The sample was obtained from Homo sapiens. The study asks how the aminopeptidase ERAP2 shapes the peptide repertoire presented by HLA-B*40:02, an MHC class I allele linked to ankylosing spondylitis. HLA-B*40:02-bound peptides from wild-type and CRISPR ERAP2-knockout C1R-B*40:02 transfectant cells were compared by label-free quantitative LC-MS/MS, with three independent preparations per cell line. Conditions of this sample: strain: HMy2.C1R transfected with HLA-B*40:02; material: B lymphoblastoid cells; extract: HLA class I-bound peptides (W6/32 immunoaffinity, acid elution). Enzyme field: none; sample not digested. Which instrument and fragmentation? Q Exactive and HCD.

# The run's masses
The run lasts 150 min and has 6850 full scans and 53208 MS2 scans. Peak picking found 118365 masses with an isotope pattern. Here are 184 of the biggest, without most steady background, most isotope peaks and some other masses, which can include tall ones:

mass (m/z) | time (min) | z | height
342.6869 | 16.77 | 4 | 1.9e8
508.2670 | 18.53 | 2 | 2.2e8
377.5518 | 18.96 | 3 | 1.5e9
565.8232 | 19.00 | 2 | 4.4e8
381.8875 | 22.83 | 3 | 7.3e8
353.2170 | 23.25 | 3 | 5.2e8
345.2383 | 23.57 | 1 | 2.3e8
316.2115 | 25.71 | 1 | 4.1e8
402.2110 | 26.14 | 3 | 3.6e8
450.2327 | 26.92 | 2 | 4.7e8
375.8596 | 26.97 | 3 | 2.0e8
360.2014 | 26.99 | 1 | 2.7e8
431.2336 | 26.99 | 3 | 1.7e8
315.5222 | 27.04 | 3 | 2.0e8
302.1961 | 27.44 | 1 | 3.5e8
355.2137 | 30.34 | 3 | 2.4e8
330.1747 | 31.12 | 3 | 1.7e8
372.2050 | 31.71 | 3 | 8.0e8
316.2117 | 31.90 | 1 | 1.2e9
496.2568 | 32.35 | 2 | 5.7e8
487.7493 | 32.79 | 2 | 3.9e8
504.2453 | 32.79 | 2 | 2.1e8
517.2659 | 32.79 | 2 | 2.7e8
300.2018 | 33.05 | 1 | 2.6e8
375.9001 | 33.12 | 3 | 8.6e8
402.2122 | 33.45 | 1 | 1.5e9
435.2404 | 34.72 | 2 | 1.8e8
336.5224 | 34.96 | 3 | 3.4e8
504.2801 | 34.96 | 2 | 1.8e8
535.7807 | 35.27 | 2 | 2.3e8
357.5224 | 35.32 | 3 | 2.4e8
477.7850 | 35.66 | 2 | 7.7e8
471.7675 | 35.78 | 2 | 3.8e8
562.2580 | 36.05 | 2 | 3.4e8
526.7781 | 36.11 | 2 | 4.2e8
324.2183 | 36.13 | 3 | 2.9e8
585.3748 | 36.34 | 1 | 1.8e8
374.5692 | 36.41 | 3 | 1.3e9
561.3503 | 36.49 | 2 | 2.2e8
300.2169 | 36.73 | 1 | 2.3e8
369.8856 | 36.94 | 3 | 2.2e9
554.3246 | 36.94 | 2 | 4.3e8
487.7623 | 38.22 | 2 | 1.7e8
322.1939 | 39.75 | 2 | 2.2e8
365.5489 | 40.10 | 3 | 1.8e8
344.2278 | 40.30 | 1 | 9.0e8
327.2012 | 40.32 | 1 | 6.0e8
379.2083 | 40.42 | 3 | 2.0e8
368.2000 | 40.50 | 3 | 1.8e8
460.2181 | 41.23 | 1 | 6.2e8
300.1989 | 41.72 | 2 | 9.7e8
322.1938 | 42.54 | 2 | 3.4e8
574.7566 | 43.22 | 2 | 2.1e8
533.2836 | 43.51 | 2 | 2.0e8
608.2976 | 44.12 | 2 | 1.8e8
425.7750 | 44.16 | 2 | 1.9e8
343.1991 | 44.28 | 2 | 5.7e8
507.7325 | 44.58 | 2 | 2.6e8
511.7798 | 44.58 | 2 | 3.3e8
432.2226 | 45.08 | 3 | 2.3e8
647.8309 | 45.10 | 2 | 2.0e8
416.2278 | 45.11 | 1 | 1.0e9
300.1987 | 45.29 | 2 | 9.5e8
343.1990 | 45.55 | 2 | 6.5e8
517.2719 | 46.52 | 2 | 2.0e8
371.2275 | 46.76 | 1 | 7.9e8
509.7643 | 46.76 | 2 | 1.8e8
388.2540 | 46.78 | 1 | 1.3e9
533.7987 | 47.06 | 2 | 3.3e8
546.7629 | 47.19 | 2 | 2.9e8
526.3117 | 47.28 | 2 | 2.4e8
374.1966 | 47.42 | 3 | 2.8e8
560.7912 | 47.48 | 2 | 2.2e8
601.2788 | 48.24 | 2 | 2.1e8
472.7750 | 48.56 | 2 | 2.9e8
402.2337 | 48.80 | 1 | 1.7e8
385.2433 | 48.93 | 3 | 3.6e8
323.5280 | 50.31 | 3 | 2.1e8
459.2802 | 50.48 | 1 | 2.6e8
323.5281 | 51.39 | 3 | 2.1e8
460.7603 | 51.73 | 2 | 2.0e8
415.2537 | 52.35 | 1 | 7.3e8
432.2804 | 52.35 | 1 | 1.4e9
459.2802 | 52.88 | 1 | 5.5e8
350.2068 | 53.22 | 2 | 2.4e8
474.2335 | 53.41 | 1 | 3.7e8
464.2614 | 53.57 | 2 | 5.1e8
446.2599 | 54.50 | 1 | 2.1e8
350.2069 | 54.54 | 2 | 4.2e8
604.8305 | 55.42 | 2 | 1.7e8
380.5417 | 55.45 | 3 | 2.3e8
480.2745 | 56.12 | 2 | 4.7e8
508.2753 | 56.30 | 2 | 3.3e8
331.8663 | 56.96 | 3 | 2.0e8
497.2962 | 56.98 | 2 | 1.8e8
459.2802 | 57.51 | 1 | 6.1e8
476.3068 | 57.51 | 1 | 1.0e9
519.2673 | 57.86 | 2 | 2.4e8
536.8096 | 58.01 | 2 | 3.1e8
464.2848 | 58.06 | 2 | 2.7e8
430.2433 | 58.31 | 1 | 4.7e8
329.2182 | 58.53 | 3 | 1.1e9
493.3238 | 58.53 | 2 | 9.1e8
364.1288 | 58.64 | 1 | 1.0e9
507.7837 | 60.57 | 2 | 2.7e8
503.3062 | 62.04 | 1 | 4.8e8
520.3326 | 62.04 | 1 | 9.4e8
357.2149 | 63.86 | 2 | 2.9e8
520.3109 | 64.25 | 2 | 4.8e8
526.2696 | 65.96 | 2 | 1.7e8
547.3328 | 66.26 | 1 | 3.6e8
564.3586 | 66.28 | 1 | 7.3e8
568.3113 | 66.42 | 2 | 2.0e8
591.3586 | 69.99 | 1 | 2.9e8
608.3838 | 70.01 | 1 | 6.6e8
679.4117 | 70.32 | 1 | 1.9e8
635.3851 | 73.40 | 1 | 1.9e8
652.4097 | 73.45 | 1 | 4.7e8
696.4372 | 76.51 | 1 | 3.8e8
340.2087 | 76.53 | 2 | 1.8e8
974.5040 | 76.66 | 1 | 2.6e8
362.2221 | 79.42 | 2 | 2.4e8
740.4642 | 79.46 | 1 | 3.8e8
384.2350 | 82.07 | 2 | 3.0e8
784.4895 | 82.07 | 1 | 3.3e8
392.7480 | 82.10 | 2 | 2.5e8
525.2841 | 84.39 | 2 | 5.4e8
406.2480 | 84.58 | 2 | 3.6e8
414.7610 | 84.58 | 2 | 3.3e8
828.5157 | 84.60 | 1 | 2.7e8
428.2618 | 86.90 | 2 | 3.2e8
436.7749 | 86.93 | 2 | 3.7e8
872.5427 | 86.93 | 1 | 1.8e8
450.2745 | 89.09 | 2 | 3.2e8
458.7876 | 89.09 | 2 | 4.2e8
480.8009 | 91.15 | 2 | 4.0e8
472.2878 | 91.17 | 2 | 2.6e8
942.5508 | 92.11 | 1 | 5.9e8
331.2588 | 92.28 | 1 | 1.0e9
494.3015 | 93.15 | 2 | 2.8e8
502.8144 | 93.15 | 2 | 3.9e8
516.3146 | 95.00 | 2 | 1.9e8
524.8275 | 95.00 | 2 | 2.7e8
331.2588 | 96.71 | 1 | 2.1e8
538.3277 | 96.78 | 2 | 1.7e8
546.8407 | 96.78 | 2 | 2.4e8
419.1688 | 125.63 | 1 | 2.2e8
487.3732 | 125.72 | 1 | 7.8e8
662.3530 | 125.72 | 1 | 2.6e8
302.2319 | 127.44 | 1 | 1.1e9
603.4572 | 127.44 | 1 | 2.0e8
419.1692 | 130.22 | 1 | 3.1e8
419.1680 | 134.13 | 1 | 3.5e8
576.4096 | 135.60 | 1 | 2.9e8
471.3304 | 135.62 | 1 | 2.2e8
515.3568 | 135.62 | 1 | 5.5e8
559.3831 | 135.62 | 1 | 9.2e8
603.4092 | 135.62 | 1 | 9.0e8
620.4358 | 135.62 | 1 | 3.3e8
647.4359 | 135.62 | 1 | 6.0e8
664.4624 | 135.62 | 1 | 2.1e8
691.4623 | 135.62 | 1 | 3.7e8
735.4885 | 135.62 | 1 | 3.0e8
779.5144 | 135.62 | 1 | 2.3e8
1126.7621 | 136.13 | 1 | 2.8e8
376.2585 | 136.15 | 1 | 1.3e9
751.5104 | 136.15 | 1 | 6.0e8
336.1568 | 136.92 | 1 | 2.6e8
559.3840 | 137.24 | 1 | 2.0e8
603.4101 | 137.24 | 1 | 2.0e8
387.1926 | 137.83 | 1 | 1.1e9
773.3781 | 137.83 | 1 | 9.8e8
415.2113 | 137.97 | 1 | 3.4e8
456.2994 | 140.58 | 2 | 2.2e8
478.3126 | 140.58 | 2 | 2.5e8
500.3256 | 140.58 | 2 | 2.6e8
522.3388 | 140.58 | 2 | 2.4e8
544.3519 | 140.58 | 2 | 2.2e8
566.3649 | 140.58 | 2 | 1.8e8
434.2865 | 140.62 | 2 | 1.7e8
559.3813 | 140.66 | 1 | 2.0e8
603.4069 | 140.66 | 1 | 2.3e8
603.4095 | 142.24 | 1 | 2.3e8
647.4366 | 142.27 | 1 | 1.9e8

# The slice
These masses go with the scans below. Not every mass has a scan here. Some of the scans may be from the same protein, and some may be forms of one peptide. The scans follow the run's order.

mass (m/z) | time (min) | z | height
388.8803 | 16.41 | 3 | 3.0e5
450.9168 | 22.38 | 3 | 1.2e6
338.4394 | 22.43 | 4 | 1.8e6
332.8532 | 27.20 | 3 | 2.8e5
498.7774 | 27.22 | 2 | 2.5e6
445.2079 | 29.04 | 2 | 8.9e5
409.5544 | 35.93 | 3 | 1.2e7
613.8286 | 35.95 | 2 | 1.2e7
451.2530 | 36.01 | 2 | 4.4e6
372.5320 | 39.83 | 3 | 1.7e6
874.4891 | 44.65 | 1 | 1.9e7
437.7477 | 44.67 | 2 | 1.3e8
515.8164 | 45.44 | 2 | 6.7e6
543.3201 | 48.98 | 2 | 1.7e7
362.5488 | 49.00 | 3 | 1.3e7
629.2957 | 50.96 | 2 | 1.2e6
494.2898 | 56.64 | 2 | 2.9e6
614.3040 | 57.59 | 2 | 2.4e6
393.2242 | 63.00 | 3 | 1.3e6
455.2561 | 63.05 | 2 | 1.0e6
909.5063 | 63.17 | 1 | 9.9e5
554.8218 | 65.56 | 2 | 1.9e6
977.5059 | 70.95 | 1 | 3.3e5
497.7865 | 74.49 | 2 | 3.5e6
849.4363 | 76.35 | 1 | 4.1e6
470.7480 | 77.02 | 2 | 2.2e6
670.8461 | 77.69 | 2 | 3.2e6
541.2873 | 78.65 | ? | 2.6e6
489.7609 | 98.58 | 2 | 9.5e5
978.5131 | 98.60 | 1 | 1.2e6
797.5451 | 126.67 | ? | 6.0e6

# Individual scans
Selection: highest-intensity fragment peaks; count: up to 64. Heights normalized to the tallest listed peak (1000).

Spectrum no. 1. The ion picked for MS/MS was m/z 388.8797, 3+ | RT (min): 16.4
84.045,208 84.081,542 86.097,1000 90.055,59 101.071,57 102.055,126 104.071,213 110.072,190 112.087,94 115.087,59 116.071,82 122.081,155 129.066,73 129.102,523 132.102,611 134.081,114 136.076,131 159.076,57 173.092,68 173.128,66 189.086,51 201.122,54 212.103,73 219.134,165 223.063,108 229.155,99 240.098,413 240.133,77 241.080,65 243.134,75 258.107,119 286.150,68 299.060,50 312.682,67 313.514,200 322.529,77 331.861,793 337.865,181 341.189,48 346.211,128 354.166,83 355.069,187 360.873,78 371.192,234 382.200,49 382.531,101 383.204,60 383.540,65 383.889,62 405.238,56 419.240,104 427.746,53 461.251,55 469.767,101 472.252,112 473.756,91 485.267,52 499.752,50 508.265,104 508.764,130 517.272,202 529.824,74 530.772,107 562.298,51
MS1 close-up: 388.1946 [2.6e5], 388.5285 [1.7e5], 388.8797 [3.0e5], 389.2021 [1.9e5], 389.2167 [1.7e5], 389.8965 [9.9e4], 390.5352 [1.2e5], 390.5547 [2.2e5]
Interpreted peaks: {"y(1) +L": 132.10, "y(2) +S": 219.13, "b(2) +LE": 243.13, "b(4) +EL": 485.27, "b(9)^2": 473.76, "b(10)^2 +S": 517.27, "y(2)-H2O": 201.12, "b(3)-H2O": 354.17, "b(10)-H2O^2": 508.27, "p-NH3^3": 383.20, "imm(E-H2O)": 84.05, "imm(L/I)": 86.10, "imm(E)": 102.06, "imm(H)": 110.07, "p-NH3^3+i": 383.54, "b(10)-H2O^2+i": 508.76}
Peptide: LEELGHGPLSL
Match confidence: 65%

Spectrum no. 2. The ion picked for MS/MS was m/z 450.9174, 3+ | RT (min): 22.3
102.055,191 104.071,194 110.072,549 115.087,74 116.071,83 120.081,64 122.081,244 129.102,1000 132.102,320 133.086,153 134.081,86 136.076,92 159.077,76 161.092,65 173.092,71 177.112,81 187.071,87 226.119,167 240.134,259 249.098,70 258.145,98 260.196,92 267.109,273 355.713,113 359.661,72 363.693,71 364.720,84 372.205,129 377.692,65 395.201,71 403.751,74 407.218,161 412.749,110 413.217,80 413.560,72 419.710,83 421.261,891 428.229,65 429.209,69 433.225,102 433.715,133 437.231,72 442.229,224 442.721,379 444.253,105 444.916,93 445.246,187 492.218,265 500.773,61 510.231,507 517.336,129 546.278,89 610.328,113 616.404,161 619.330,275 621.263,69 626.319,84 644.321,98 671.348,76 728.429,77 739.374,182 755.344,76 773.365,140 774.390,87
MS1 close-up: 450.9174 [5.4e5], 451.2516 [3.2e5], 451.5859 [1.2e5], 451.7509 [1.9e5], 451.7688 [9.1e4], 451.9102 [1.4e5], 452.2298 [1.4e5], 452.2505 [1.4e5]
Interpreted peaks: {"y(1) +L": 132.10, "y(2) +K": 260.20, "y(4) +KE": 517.34, "y(5) +V": 616.40, "y(7)^2 +PQ": 421.26, "b(2) +HE": 267.11, "b(3) +K": 395.20, "b(4) +D": 510.23, "b(9)^2": 546.28, "b(10)^2 +K": 610.33, "y(7)-NH3^2": 412.75, "b(2)-H2O": 249.10, "b(4)-H2O": 492.22, "b(6)-NH3^2": 359.66, "p-H2O^3": 444.92, "p-NH3^3": 445.25, "imm(E)": 102.06, "imm(H)": 110.07}
Peptide: HEKDPQVKEKL
Match confidence: 99%

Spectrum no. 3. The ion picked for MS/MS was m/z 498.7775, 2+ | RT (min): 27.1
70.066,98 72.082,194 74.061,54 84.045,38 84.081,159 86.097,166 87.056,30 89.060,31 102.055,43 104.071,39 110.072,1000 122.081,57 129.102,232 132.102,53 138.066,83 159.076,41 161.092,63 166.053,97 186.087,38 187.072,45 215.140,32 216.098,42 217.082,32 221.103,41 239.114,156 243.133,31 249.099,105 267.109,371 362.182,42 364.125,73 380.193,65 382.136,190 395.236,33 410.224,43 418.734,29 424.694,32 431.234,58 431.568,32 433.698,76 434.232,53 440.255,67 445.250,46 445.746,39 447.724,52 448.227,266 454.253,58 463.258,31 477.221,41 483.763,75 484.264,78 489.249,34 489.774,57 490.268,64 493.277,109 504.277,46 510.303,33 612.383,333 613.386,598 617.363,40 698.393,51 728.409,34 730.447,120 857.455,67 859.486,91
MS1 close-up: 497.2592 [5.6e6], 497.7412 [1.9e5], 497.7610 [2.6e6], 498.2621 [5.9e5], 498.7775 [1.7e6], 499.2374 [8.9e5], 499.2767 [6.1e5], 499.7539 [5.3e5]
Interpreted peaks: {"y(2) +AA": 161.09, "y(5) +KTN": 504.28, "y(6) +L": 617.36, "y(7) +L": 730.45, "y(8) +E": 859.49, "b(2) +HE": 267.11, "b(3) +L": 380.19, "b(4) +L": 493.28, "b(7)^2 +KTN": 418.73, "b(8)^2 +A": 454.25, "b(2)-H2O": 249.10, "b(3)-H2O": 362.18, "b(7)-NH3^2": 410.22, "b(8)-H2O^2": 445.25, "a(2)": 239.11, "p-H2O^2": 489.77, "p-NH3^2": 490.27, "internal NA": 186.09, "internal EL-CO": 215.14, "internal TN": 216.10, "internal EL": 243.13, "imm(T)": 74.06, "imm(E-H2O)": 84.05, "imm(K-NH3)": 84.08, "imm(L/I)": 86.10, "imm(N)": 87.06, "imm(E)": 102.06, "imm(H)": 110.07}
Peptide: HELLKTNAA
Match confidence: 99%

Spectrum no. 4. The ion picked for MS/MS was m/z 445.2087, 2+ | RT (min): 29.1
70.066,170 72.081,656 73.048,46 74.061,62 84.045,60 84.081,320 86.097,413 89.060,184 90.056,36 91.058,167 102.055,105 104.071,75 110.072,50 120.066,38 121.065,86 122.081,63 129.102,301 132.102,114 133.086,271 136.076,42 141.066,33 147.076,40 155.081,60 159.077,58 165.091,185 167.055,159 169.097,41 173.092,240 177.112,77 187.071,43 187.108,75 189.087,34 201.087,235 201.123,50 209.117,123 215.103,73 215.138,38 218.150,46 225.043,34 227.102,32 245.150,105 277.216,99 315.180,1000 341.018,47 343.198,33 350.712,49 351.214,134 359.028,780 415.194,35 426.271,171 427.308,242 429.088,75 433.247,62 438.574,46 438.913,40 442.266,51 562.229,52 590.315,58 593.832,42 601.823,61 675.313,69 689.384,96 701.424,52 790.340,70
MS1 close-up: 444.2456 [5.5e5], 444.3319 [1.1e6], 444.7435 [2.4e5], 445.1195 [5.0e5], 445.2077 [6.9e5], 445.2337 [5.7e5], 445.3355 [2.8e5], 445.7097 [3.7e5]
Interpreted peaks: {"y(1) +T": 120.07, "y(4) +SHA": 415.19, "y(5) +M[Oxidation]": 562.23, "y(6) +I": 675.31, "y(7) +D": 790.34, "b(2) +VD": 215.10, "y(1)-H2O": 102.06, "y(2)-H2O": 173.09, "a(2)": 187.11, "imm(V)": 72.08, "imm(T)": 74.06, "imm(L/I)": 86.10, "imm(H)": 110.07}
Peptide: VDIM[Oxidation]SHAT
Match confidence: 99%

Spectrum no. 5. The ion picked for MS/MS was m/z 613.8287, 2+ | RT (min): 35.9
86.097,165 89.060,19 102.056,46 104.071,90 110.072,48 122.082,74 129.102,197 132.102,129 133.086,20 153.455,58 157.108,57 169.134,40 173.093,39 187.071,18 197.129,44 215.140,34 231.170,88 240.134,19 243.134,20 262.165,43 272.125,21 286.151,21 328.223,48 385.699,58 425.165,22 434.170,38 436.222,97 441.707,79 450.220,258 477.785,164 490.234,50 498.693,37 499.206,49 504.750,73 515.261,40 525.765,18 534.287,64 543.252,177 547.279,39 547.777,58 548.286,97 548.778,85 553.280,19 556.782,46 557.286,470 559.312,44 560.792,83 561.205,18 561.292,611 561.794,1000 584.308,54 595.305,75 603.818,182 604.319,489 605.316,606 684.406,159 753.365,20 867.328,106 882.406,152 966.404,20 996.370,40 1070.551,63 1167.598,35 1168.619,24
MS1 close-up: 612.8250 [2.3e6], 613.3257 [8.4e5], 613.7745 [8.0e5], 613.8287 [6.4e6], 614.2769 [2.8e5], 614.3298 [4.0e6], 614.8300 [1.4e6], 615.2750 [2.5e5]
Interpreted peaks: {"y(1) +L": 132.10, "y(2) +V": 231.17, "y(3) +P": 328.22, "y(6) +ARE": 684.41, "y(9) +EQE": 1070.55, "b(2) +RE": 286.15, "b(4) +QE": 543.25, "b(6)^2 +AR": 385.70, "b(7)^2 +E": 450.22, "b(9)^2 +PV": 548.29, "b(6)-NH3": 753.37, "b(7)-NH3": 882.41, "b(7)-NH3^2": 441.71, "b(8)-NH3^2": 490.23, "a(4)": 515.26, "p-NH3^2": 605.32, "imm(L/I)": 86.10, "imm(E)": 102.06}
Peptide: REQEAREPVL
Match confidence: 99%

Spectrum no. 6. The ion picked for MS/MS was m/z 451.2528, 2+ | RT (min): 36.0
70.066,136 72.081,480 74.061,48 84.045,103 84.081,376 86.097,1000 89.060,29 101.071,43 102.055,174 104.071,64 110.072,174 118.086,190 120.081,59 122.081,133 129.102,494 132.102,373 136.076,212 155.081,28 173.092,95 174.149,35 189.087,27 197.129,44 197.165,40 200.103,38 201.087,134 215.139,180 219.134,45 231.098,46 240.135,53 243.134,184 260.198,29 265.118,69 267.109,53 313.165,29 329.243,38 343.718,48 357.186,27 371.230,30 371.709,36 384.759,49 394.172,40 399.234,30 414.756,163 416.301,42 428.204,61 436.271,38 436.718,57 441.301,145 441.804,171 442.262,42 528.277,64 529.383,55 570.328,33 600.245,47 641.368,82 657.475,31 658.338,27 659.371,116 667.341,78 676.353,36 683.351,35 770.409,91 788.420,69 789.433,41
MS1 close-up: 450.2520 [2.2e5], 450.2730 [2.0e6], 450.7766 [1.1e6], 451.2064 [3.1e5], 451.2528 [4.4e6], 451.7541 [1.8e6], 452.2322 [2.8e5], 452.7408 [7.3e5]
Interpreted peaks: {"y(1) +I": 132.10, "y(5)": 659.37, "y(6) +E": 788.42, "b(2) +LE": 243.13, "b(3) +R": 399.23, "b(4) +E": 528.28, "b(5) +L": 641.37, "b(6) +E": 770.41, "a(2)": 215.14, "imm(E-H2O)": 84.05, "imm(L/I)": 86.10, "imm(E)": 102.06}
Peptide: LERELEI
Match confidence: 80%
Lower-ranked matches: LEKAQAEL, 10%
The fragments do not clearly separate these candidates.

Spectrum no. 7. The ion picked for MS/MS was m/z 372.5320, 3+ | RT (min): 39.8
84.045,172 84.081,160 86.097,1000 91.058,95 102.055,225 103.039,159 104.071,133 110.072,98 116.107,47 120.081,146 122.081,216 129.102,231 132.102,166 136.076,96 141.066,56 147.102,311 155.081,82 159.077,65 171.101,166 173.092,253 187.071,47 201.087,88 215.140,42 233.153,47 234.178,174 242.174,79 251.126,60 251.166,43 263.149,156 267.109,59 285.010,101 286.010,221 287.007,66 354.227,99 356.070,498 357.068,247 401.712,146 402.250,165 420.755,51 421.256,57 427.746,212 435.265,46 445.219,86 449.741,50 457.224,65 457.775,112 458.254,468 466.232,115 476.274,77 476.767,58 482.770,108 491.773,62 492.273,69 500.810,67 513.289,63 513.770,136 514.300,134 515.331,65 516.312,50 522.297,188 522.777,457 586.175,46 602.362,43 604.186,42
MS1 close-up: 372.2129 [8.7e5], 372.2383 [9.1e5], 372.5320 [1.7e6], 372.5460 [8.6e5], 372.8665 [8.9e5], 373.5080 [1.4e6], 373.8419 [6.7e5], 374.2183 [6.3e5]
Interpreted peaks: {"y(1) +L": 132.10, "y(4) +LRD": 516.31, "y(7)^2 +NRE": 458.25, "y(8)^2 +E": 522.78, "b(2) +AE": 201.09, "y(7)-NH3^2": 449.74, "y(8)-H2O^2": 513.77, "a(2)": 173.09, "imm(E-H2O)": 84.05, "imm(L/I)": 86.10, "imm(E)": 102.06}
Peptide: AENRELRDL
Match confidence: 99%

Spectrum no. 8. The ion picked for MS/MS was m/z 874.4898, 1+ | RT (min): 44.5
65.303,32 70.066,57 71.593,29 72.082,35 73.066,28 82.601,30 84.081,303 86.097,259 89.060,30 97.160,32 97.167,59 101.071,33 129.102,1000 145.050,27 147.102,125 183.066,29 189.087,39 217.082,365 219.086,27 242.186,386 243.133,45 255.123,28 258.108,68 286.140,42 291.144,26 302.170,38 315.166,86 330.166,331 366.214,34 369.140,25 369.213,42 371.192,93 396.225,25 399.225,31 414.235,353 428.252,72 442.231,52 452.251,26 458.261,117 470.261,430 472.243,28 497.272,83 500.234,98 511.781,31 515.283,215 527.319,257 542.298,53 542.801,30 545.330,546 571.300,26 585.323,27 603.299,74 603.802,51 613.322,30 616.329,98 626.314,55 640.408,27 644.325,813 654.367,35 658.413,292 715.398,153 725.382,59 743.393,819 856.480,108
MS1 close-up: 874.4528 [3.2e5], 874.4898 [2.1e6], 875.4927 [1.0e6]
Interpreted peaks: {"y(5)": 545.33, "y(6) +I": 658.41, "b(2) +SE": 217.08, "b(3) +I": 330.17, "b(4) +K": 458.26, "b(5) +G": 515.28, "b(6) +E": 644.33, "b(7) +V": 743.39, "y(4)-H2O": 399.23, "y(5)-H2O": 527.32, "y(6)-H2O": 640.41, "b(5)-H2O": 497.27, "b(6)-H2O": 626.31, "b(7)-H2O": 725.38, "a(2)": 189.09, "a(3)": 302.17, "a(6)": 616.33, "a(7)": 715.40, "p-H2O": 856.48, "internal IK": 242.19, "internal EI": 243.13, "internal GEV": 286.14, "internal KGE": 315.17, "internal KGEV": 414.24, "internal EIKG": 428.25, "imm(V)": 72.08, "imm(K-NH3)": 84.08, "imm(L/I)": 86.10}
Peptide: SEIKGEVL
Match confidence: 99%

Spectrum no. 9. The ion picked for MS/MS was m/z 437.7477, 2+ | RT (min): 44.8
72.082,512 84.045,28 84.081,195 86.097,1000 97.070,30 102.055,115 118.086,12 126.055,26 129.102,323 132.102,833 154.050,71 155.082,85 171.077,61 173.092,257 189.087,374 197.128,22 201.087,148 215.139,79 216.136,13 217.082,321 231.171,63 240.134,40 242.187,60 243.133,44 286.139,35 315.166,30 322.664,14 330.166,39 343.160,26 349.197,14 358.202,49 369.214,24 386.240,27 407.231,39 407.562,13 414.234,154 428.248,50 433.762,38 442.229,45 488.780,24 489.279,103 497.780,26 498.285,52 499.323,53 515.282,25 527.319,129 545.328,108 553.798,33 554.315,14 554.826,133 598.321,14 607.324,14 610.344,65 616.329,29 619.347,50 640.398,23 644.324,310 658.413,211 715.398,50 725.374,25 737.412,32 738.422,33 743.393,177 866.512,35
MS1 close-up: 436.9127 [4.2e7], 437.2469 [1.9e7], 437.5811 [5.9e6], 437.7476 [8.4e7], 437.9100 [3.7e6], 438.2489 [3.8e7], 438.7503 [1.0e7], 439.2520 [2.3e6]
Same neutral mass as scan 8, in a different charge state and at about the same time. The peaks in common include scan 8's b(2), b(3), b(5), b(6), b(7), y(5) and y(6).
Interpreted peaks: {"y(1) +L": 132.10, "y(2) +V": 231.17, "y(5) +KGE": 545.33, "y(6) +I": 658.41, "b(2) +SE": 217.08, "b(3) +I": 330.17, "b(5) +KG": 515.28, "b(6) +E": 644.32, "b(6)^2": 322.66, "b(7) +V": 743.39, "y(5)-H2O": 527.32, "y(6)-H2O": 640.40, "a(2)": 189.09, "a(6)": 616.33, "a(7)": 715.40, "internal EI-CO": 215.14, "internal IK": 242.19, "internal EI": 243.13, "internal GEV": 286.14, "internal KGE": 315.17, "internal KGEV": 414.23, "internal EIKG": 428.25, "imm(V)": 72.08, "imm(E-H2O)": 84.05, "imm(K-NH3)": 84.08, "imm(L/I)": 86.10, "imm(E)": 102.06}
Peptide: SEIKGEVL
Match confidence: 99%

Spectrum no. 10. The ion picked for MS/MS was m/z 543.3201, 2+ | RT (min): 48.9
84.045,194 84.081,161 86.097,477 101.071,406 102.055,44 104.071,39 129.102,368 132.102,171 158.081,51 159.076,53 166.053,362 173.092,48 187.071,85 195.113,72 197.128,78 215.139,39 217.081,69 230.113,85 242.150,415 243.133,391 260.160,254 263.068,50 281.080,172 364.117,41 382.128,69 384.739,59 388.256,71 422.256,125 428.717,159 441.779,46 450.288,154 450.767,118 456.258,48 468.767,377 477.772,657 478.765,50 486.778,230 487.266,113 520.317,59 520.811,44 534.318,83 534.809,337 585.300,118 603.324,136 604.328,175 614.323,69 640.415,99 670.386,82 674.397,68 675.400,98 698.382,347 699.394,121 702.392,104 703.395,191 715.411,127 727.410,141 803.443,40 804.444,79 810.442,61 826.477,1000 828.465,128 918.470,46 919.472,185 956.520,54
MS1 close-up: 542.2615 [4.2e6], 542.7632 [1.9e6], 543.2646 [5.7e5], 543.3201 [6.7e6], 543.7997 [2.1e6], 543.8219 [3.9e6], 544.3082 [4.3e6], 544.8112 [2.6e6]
Interpreted peaks: {"y(1) +L": 132.10, "y(2) +Q": 260.16, "y(3) +K": 388.26, "y(7)^2": 450.29, "b(2) +GE": 187.07, "b(4) +IR": 456.26, "b(5) +E": 585.30, "b(6) +L": 698.38, "b(7) +K": 826.48, "b(8)^2 +Q": 477.77, "y(2)-H2O": 242.15, "y(2)-NH3": 243.13, "y(6)-H2O^2": 384.74, "y(7)-NH3^2": 441.78, "b(8)-H2O^2": 468.77, "a(2)": 159.08, "a(6)": 670.39, "p-H2O^2": 534.32, "p-NH3^2": 534.81, "imm(E-H2O)": 84.05, "imm(K-NH3)": 84.08, "imm(L/I)": 86.10, "imm(Q)": 101.07, "imm(E)": 102.06}
Peptide: GEIRELKQL
Match confidence: 98%
Probable second peptide in the scan: REFAVVTDM[Oxidation], charge 2, m/z 542.26; its peaks: y(1) 166.05, y(2) 281.08, y(3) 382.13, b(5) 603.32, b(6) 702.39, b(7) 803.44, b(8) 918.47

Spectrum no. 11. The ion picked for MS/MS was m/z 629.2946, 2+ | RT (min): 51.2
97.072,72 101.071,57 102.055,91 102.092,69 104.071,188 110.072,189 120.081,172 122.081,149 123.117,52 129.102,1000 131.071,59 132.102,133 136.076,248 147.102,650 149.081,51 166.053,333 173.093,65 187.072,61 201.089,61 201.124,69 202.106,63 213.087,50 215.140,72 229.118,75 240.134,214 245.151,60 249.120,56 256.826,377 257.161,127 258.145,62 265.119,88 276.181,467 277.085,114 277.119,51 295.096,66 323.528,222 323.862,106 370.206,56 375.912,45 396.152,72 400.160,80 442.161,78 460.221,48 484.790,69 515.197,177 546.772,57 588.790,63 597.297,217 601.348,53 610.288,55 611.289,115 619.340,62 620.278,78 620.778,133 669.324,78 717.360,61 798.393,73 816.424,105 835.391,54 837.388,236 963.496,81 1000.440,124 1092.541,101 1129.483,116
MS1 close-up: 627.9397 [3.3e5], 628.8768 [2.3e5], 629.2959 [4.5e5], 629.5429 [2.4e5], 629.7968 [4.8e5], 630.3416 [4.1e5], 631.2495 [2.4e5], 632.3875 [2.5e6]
Interpreted peaks: none
Peptide: unknown

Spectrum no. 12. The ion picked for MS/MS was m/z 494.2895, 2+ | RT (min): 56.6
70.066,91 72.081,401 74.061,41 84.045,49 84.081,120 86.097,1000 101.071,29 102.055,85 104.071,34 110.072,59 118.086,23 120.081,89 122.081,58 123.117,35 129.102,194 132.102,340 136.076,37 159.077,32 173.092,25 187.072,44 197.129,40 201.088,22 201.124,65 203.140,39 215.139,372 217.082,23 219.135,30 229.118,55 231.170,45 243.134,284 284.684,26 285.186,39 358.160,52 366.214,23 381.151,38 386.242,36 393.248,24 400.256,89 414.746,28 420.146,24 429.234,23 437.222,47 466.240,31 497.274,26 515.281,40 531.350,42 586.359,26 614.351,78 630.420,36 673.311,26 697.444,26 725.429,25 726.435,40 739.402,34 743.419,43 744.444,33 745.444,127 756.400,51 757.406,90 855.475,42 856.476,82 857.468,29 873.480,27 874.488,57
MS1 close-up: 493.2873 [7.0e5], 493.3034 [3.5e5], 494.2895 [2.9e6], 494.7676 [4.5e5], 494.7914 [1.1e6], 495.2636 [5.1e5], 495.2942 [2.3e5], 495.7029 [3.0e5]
Interpreted peaks: {"y(1) +L": 132.10, "y(2) +V": 231.17, "y(5) +KTA": 531.35, "y(6) +V": 630.42, "y(7) +D": 745.44, "y(8) +E": 874.49, "b(2) +LE": 243.13, "b(3) +D": 358.16, "b(7)": 757.41, "b(8) +V": 856.48, "y(8)-NH3": 857.47, "y(8)-NH3^2": 429.23, "b(7)-H2O": 739.40, "a(2)": 215.14, "internal TA": 173.09, "internal VKTA": 400.26, "imm(V)": 72.08, "imm(T)": 74.06, "imm(E-H2O)": 84.05, "imm(K-NH3)": 84.08, "imm(L/I)": 86.10, "imm(E)": 102.06}
Peptide: LEDVKTAVL
Match confidence: 99%

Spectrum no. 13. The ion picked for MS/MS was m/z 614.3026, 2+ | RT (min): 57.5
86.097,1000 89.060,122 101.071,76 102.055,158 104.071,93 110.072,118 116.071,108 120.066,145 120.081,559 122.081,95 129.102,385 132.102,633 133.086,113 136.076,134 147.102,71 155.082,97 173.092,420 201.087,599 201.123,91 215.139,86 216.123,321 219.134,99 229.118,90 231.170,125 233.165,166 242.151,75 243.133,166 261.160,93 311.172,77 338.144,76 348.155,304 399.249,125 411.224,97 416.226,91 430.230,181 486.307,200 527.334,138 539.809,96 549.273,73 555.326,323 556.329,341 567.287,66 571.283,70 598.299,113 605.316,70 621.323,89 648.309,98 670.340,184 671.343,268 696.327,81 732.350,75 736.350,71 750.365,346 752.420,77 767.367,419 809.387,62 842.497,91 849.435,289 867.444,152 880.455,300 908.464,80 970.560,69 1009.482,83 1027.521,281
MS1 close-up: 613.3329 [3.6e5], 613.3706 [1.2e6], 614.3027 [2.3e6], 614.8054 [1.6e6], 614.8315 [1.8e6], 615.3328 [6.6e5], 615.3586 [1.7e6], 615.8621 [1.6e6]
Interpreted peaks: {"y(1) +T": 120.07, "y(2) +V": 219.13, "y(4) +PN": 430.23, "y(5) +H": 567.29, "y(6) +E": 696.33, "y(7) +A": 767.37, "y(8) +L": 880.46, "y(9) +F": 1027.52, "b(2) +AE": 201.09, "b(3) +F": 348.16, "b(9)": 1009.48, "y(1)-H2O": 102.06, "y(2)-H2O": 201.12, "y(5)-H2O": 549.27, "a(2)": 173.09, "internal FL-CO": 233.17, "internal FL": 261.16, "internal PNV": 311.17, "internal AEH": 338.14, "imm(L/I)": 86.10, "imm(H)": 110.07, "imm(F)": 120.08}
Peptide: AEFLAEHPNVT
Match confidence: 99%

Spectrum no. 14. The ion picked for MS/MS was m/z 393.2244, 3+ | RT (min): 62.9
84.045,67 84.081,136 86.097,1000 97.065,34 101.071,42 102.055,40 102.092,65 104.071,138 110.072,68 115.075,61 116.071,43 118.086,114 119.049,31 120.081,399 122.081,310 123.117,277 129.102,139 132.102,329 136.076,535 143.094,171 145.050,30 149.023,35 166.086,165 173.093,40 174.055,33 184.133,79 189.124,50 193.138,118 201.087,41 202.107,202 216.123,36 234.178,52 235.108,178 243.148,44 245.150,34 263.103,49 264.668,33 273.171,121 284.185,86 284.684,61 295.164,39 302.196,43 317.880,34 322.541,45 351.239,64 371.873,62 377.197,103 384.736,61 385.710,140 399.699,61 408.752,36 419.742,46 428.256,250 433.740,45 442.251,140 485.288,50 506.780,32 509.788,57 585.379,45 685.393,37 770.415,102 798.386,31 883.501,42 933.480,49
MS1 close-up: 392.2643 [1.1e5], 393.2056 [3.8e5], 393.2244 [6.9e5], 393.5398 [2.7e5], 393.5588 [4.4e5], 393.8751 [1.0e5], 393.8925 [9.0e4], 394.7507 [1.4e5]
Interpreted peaks: {"y(1) +L": 132.10, "y(2) +Y": 295.16, "b(6)": 770.42, "b(6)^2": 385.71, "b(7) +I": 883.50, "b(7)^2": 442.25, "b(6)-NH3^2": 377.20, "b(7)-NH3^2": 433.74, "imm(E-H2O)": 84.05, "imm(K-NH3)": 84.08, "imm(L/I)": 86.10, "imm(Q)": 101.07, "imm(E)": 102.06, "imm(Y)": 136.08}
Peptide: KERLDQIYL
Match confidence: 90%

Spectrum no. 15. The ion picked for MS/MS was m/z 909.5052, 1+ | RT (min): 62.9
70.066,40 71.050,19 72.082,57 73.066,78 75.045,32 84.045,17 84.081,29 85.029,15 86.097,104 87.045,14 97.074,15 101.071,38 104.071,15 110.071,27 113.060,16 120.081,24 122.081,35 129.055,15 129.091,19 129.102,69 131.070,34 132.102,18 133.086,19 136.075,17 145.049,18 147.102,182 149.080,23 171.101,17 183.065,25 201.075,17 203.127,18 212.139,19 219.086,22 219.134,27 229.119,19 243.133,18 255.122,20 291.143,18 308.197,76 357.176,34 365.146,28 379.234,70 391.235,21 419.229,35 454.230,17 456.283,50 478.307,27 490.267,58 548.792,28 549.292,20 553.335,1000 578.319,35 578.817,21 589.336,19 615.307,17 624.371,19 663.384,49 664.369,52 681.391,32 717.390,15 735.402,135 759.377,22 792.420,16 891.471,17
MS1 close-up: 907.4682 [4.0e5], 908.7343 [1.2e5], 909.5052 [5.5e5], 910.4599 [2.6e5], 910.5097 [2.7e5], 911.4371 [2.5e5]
Interpreted peaks: {"y(5)": 456.28, "y(6) +P": 553.34, "y(7) +Q": 681.39, "b(2) +VE": 229.12, "b(3) +Q": 357.18, "b(4) +P": 454.23, "b(6) +PL": 664.37, "b(7) +A": 735.40, "b(8) +G": 792.42, "b(7)-H2O": 717.39, "internal PPL": 308.20, "internal PPLA": 379.23, "imm(P)": 70.07, "imm(V)": 72.08, "imm(E-H2O)": 84.05, "imm(L/I)": 86.10, "imm(Q)": 101.07}
Peptide: VEQPPLAGV
Match confidence: 98%

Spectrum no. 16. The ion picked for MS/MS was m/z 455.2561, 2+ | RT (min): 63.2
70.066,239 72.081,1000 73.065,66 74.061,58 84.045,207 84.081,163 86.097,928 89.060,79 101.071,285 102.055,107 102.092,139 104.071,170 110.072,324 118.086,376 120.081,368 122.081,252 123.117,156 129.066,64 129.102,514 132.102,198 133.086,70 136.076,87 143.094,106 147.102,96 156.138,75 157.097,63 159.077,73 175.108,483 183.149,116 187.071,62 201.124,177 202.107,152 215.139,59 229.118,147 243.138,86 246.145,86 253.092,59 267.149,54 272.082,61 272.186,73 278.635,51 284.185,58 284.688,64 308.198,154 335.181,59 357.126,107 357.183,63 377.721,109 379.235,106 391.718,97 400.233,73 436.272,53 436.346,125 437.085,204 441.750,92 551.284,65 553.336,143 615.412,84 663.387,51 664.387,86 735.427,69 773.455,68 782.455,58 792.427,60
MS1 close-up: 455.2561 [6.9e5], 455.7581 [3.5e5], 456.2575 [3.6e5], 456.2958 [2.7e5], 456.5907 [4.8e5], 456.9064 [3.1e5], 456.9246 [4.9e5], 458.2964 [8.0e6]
The same neutral mass as scan 15, in a different charge state and at about the same time. Recurring here: scan 15's b(2), b(8) and y(6).
Interpreted peaks: {"y(1) +V": 118.09, "y(2) +G": 175.11, "y(3) +A": 246.15, "y(6) +PPL": 553.34, "b(2) +VE": 229.12, "b(5) +QPP": 551.28, "b(8) +LAG": 792.43, "y(2)-H2O": 157.10, "a(2)": 201.12, "internal PPL": 308.20, "internal PPLA": 379.24, "imm(P)": 70.07, "imm(V)": 72.08, "imm(E-H2O)": 84.05, "imm(L/I)": 86.10, "imm(Q)": 101.07, "imm(E)": 102.06}
Peptide: VEQPPLAGV
Match confidence: 95%

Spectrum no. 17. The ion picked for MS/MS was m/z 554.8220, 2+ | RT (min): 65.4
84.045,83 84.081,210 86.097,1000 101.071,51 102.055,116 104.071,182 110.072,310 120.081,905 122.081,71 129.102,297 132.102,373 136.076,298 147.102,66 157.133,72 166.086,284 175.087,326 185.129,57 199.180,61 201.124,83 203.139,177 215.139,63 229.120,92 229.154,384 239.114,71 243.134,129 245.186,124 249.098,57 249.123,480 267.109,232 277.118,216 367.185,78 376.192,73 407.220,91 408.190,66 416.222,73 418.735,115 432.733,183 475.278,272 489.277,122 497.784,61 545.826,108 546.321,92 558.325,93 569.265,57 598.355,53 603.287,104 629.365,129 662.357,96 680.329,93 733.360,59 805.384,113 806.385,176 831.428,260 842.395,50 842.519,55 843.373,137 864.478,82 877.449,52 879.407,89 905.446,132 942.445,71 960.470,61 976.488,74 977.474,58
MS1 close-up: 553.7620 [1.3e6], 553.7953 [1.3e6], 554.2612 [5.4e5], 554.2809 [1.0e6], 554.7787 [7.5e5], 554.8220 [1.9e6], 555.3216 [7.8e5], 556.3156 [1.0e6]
Interpreted peaks: {"y(1) +L": 132.10, "y(2) +L": 245.19, "b(2) +HE": 267.11, "b(6)": 680.33, "b(7)^2 +A": 376.19, "b(8)^2 +L": 432.73, "b(9)^2 +L": 489.28, "b(2)-H2O": 249.10, "b(7)-H2O": 733.36, "b(7)-H2O^2": 367.19, "a(2)": 239.11, "imm(E-H2O)": 84.05, "imm(K-NH3)": 84.08, "imm(L/I)": 86.10, "imm(E)": 102.06, "imm(H)": 110.07}
Peptide: HEIDGKALLL
Match confidence: 99%

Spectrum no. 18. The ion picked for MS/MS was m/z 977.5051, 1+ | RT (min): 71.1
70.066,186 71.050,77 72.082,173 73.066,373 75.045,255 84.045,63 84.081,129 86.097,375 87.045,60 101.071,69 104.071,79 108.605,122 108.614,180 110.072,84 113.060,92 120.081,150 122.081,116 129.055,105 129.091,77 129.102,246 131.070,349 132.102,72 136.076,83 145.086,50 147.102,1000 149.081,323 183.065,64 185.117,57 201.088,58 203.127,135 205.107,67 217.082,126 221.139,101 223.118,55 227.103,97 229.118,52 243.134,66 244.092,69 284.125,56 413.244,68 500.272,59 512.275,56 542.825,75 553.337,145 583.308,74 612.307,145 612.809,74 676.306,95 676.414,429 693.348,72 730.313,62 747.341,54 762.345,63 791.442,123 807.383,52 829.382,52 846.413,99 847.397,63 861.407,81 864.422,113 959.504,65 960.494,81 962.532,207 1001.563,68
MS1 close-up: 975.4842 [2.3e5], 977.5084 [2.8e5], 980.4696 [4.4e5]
Interpreted peaks: {"y(1) +L": 132.10, "y(6)": 676.41, "y(7) +D": 791.44, "b(6)": 676.31, "b(7) +A": 747.34, "b(8) +V": 846.41, "b(7)-NH3": 730.31, "b(8)-NH3": 829.38, "p-H2O": 959.50, "imm(V)": 72.08, "imm(E-H2O)": 84.05, "imm(L/I)": 86.10, "imm(F)": 120.08}
Peptide: GEDAFRAVL
Match confidence: 98%

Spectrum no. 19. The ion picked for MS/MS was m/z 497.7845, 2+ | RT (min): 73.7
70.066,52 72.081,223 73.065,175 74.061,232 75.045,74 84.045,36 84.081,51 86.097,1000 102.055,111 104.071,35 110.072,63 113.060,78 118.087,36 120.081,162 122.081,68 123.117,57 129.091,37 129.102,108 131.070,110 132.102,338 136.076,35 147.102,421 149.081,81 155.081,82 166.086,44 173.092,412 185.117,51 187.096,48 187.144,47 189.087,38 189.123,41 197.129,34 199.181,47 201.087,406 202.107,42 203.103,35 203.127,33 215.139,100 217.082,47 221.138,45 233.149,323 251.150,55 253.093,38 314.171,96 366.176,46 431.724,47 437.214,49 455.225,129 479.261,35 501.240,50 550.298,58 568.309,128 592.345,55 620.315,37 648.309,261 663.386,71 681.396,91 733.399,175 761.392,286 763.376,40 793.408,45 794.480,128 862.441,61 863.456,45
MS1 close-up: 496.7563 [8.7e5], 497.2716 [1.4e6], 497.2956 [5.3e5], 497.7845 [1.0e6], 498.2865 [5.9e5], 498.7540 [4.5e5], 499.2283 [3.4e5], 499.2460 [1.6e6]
Interpreted peaks: {"y(1) +L": 132.10, "y(4) +HDA": 455.23, "y(5) +L": 568.31, "y(6) +I": 681.40, "y(7) +L": 794.48, "b(2) +AE": 201.09, "b(3) +L": 314.17, "b(8)": 863.46, "y(4)-H2O": 437.21, "y(5)-H2O": 550.30, "y(6)-H2O": 663.39, "a(2)": 173.09, "internal LH": 251.15, "internal HD": 253.09, "internal LHD": 366.18, "internal ILHD": 479.26, "imm(E-H2O)": 84.05, "imm(L/I)": 86.10, "imm(E)": 102.06, "imm(H)": 110.07}
Peptide: AELILHDAL
Match confidence: 95%

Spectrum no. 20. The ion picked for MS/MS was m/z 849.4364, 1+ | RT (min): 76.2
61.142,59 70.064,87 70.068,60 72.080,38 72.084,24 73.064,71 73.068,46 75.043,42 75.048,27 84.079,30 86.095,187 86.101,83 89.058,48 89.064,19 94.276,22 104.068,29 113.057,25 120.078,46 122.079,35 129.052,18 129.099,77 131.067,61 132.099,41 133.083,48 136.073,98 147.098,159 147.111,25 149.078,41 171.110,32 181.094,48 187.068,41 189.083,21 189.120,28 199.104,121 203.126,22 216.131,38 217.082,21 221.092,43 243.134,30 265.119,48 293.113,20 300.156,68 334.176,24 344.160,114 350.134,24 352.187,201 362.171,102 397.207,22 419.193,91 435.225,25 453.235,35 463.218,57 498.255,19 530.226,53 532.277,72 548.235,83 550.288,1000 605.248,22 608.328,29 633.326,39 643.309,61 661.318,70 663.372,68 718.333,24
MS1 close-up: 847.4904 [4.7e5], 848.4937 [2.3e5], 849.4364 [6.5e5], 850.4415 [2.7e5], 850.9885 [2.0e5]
Interpreted peaks: {"y(2) +GL": 189.12, "y(3) +Y": 352.19, "y(4) +T": 453.24, "y(5) +P": 550.29, "y(6) +I": 663.37, "b(2) +GE": 187.07, "b(3) +I": 300.16, "b(4) +P": 397.21, "b(5) +T": 498.26, "b(6) +Y": 661.32, "b(7) +G": 718.33, "y(3)-H2O": 334.18, "y(4)-H2O": 435.23, "y(5)-H2O": 532.28, "b(6)-H2O": 643.31, "a(6)": 633.33, "internal YG": 221.09, "internal EI": 243.13, "internal TY": 265.12, "internal PTY-H2O": 344.16, "internal PTY": 362.17, "internal PTYG": 419.19, "imm(P)": 70.06, "imm(L/I)": 86.10, "imm(Y)": 136.07}
Peptide: GEIPTYGL
Match confidence: 99%

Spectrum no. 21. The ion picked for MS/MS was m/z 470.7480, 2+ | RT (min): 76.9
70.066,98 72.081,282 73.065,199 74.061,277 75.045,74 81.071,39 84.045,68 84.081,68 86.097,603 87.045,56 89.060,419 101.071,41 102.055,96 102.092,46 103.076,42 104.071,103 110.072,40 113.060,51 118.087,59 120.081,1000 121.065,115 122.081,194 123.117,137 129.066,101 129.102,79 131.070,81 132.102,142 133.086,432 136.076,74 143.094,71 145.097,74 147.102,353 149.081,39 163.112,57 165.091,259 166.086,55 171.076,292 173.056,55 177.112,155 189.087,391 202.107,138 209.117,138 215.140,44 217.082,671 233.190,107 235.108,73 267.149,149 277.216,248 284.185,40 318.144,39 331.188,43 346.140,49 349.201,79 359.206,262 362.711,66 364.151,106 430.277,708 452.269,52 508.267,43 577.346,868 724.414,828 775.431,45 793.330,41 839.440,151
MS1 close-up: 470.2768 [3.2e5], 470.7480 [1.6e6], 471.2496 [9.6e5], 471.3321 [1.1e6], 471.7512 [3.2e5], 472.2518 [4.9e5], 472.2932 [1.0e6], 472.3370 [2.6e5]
Interpreted peaks: {"y(1) +V": 118.09, "y(4) +GRV": 430.28, "y(5) +F": 577.35, "y(6) +F": 724.41, "y(6)^2": 362.71, "y(7) +D": 839.44, "b(2) +TD": 217.08, "b(3) +F": 364.15, "b(3)-H2O": 346.14, "a(1)": 74.06, "a(2)": 189.09, "internal FFGR": 508.27, "imm(V)": 72.08, "imm(F)": 120.08}
Peptide: TDFFGRVV
Match confidence: 99%

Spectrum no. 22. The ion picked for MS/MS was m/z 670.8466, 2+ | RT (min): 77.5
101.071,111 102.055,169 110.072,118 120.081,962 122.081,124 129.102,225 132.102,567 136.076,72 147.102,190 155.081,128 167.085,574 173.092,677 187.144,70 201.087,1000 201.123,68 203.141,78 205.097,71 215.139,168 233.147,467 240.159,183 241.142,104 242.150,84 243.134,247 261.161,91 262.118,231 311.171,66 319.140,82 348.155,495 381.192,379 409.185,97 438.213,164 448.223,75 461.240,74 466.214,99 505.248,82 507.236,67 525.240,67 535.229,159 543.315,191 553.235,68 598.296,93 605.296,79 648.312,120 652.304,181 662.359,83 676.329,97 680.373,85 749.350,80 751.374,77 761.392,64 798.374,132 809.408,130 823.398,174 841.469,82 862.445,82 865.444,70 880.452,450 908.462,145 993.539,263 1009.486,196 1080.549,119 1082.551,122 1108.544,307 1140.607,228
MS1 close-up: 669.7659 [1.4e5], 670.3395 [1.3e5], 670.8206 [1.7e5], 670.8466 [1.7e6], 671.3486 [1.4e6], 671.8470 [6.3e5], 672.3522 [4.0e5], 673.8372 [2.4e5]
Against scan 13, the neutral mass is about 113.09 Da heavier. Shared peaks include that scan's b(2), b(3) and b(9). Shifted by that mass: scan 13's y(1) to 233.15 (y(2) here), y(4) to 543.32 (y(5) here), y(5) to 680.37 (y(6) here), y(6) to 809.41 (y(7) here), y(7) to 880.45 (y(8) here).
Interpreted peaks: {"y(1) +L": 132.10, "y(2) +T": 233.15, "y(5) +PNV": 543.32, "y(6) +H": 680.37, "y(7) +E": 809.41, "y(8) +A": 880.45, "y(9) +L": 993.54, "y(10) +F": 1140.61, "b(2) +AE": 201.09, "b(3) +F": 348.16, "b(4) +L": 461.24, "b(7) +AEH": 798.37, "b(8)^2 +P": 448.22, "b(9) +N": 1009.49, "b(10) +V": 1108.54, "b(11)^2 +T": 605.30, "y(2)-H2O": 215.14, "y(6)-H2O": 662.36, "y(8)-H2O": 862.45, "a(2)": 173.09, "a(10)": 1080.55, "internal VT": 201.12, "internal FL": 261.16, "internal PNV": 311.17, "imm(E)": 102.06, "imm(H)": 110.07, "imm(F)": 120.08}
Peptide: AEFLAEHPNVTL
Match confidence: 99%

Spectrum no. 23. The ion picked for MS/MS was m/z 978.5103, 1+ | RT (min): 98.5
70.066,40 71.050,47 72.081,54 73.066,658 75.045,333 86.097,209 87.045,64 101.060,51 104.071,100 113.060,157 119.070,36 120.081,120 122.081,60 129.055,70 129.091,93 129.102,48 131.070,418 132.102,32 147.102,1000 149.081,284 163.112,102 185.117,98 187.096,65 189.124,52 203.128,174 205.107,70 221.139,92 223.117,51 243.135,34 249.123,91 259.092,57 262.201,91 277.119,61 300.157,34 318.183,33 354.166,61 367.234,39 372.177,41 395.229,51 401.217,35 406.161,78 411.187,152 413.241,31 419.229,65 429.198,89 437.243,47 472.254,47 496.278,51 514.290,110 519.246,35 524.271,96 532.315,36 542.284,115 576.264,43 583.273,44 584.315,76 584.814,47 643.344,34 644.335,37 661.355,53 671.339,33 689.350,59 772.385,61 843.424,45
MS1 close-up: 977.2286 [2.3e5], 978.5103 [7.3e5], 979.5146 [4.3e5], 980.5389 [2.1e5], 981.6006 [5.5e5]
Interpreted peaks: {"y(2) +AV": 189.12, "y(4) +FT": 437.24, "b(2) +EE": 259.09, "b(3) +L": 372.18, "b(4) +G": 429.20, "b(5) +L": 542.28, "b(6) +F": 689.35, "y(4)-H2O": 419.23, "y(5)-H2O": 532.32, "b(4)-H2O": 411.19, "b(5)-H2O": 524.27, "b(6)-H2O": 671.34, "b(7)-H2O": 772.39, "b(8)-H2O": 843.42, "a(5)": 514.29, "a(6)": 661.36, "imm(V)": 72.08, "imm(L/I)": 86.10, "imm(F)": 120.08}
Peptide: EELGLFTAV
Match confidence: 99%

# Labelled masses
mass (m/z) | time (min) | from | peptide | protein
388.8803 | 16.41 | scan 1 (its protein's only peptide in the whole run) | LEELGHGPLSL (uncertain) | PDZD4, if the peptide is right (rests on one peptide)
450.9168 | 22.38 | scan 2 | HEKDPQVKEKL | VPS11
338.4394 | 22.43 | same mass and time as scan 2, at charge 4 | HEKDPQVKEKL | VPS11
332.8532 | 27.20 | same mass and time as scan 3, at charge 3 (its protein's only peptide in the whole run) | HELLKTNAA | GBF1 (rests on one peptide)
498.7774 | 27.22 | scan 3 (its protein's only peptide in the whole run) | HELLKTNAA | GBF1 (rests on one peptide)
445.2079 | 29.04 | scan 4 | VDIM[Oxidation]SHAT | PAICS
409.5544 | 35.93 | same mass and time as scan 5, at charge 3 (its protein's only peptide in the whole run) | REQEAREPVL | EDC4 (rests on one peptide)
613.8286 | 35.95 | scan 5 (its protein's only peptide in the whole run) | REQEAREPVL | EDC4 (rests on one peptide)
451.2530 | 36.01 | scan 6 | LERELEI (uncertain) | -
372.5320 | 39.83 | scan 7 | AENRELRDL | CCDC85B
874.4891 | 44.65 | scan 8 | SEIKGEVL | OS9
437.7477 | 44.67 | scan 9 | SEIKGEVL | OS9
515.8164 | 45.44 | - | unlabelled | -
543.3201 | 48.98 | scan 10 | GEIRELKQL | CCDC85B
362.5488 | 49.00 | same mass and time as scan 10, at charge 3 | GEIRELKQL | CCDC85B
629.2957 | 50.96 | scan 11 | unlabelled | -
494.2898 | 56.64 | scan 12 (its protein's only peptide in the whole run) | LEDVKTAVL | TSC2 (rests on one peptide)
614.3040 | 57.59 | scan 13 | AEFLAEHPNVT | APOBEC3F
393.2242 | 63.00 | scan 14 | KERLDQIYL | EP400
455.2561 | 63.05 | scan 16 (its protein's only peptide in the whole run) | VEQPPLAGV | NFATC2 (rests on one peptide)
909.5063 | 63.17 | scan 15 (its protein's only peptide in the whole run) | VEQPPLAGV | NFATC2 (rests on one peptide)
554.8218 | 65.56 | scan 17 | HEIDGKALLL | SCMH1 (or a close relative)
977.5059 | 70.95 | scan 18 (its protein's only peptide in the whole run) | GEDAFRAVL | HELZ (rests on one peptide)
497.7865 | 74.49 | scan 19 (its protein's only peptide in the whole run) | AELILHDAL | TTC19 (rests on one peptide)
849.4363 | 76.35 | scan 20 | GEIPTYGL | SART1
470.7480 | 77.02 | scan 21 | TDFFGRVV | NR2C2AP
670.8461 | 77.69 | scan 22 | AEFLAEHPNVTL | APOBEC3F
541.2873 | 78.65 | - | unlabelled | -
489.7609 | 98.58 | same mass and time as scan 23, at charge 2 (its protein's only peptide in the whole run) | EELGLFTAV | NR1D1 (rests on one peptide)
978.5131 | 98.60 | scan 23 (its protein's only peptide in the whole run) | EELGLFTAV | NR1D1 (rests on one peptide)
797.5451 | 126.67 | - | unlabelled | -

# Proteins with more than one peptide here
- Scans 7 and 10: 2 peptides of Coiled-coil domain-containing protein 85B (CCDC85B, Q15834). These scans cover residues 58-66 and 72-80 of its 202 residues.
- Scans 13 and 22: 2 peptides of DNA dC->dU-editing enzyme APOBEC-3F (APOBEC3F, Q8IUX4). These scans cover residues 104-115 of its 373 residues.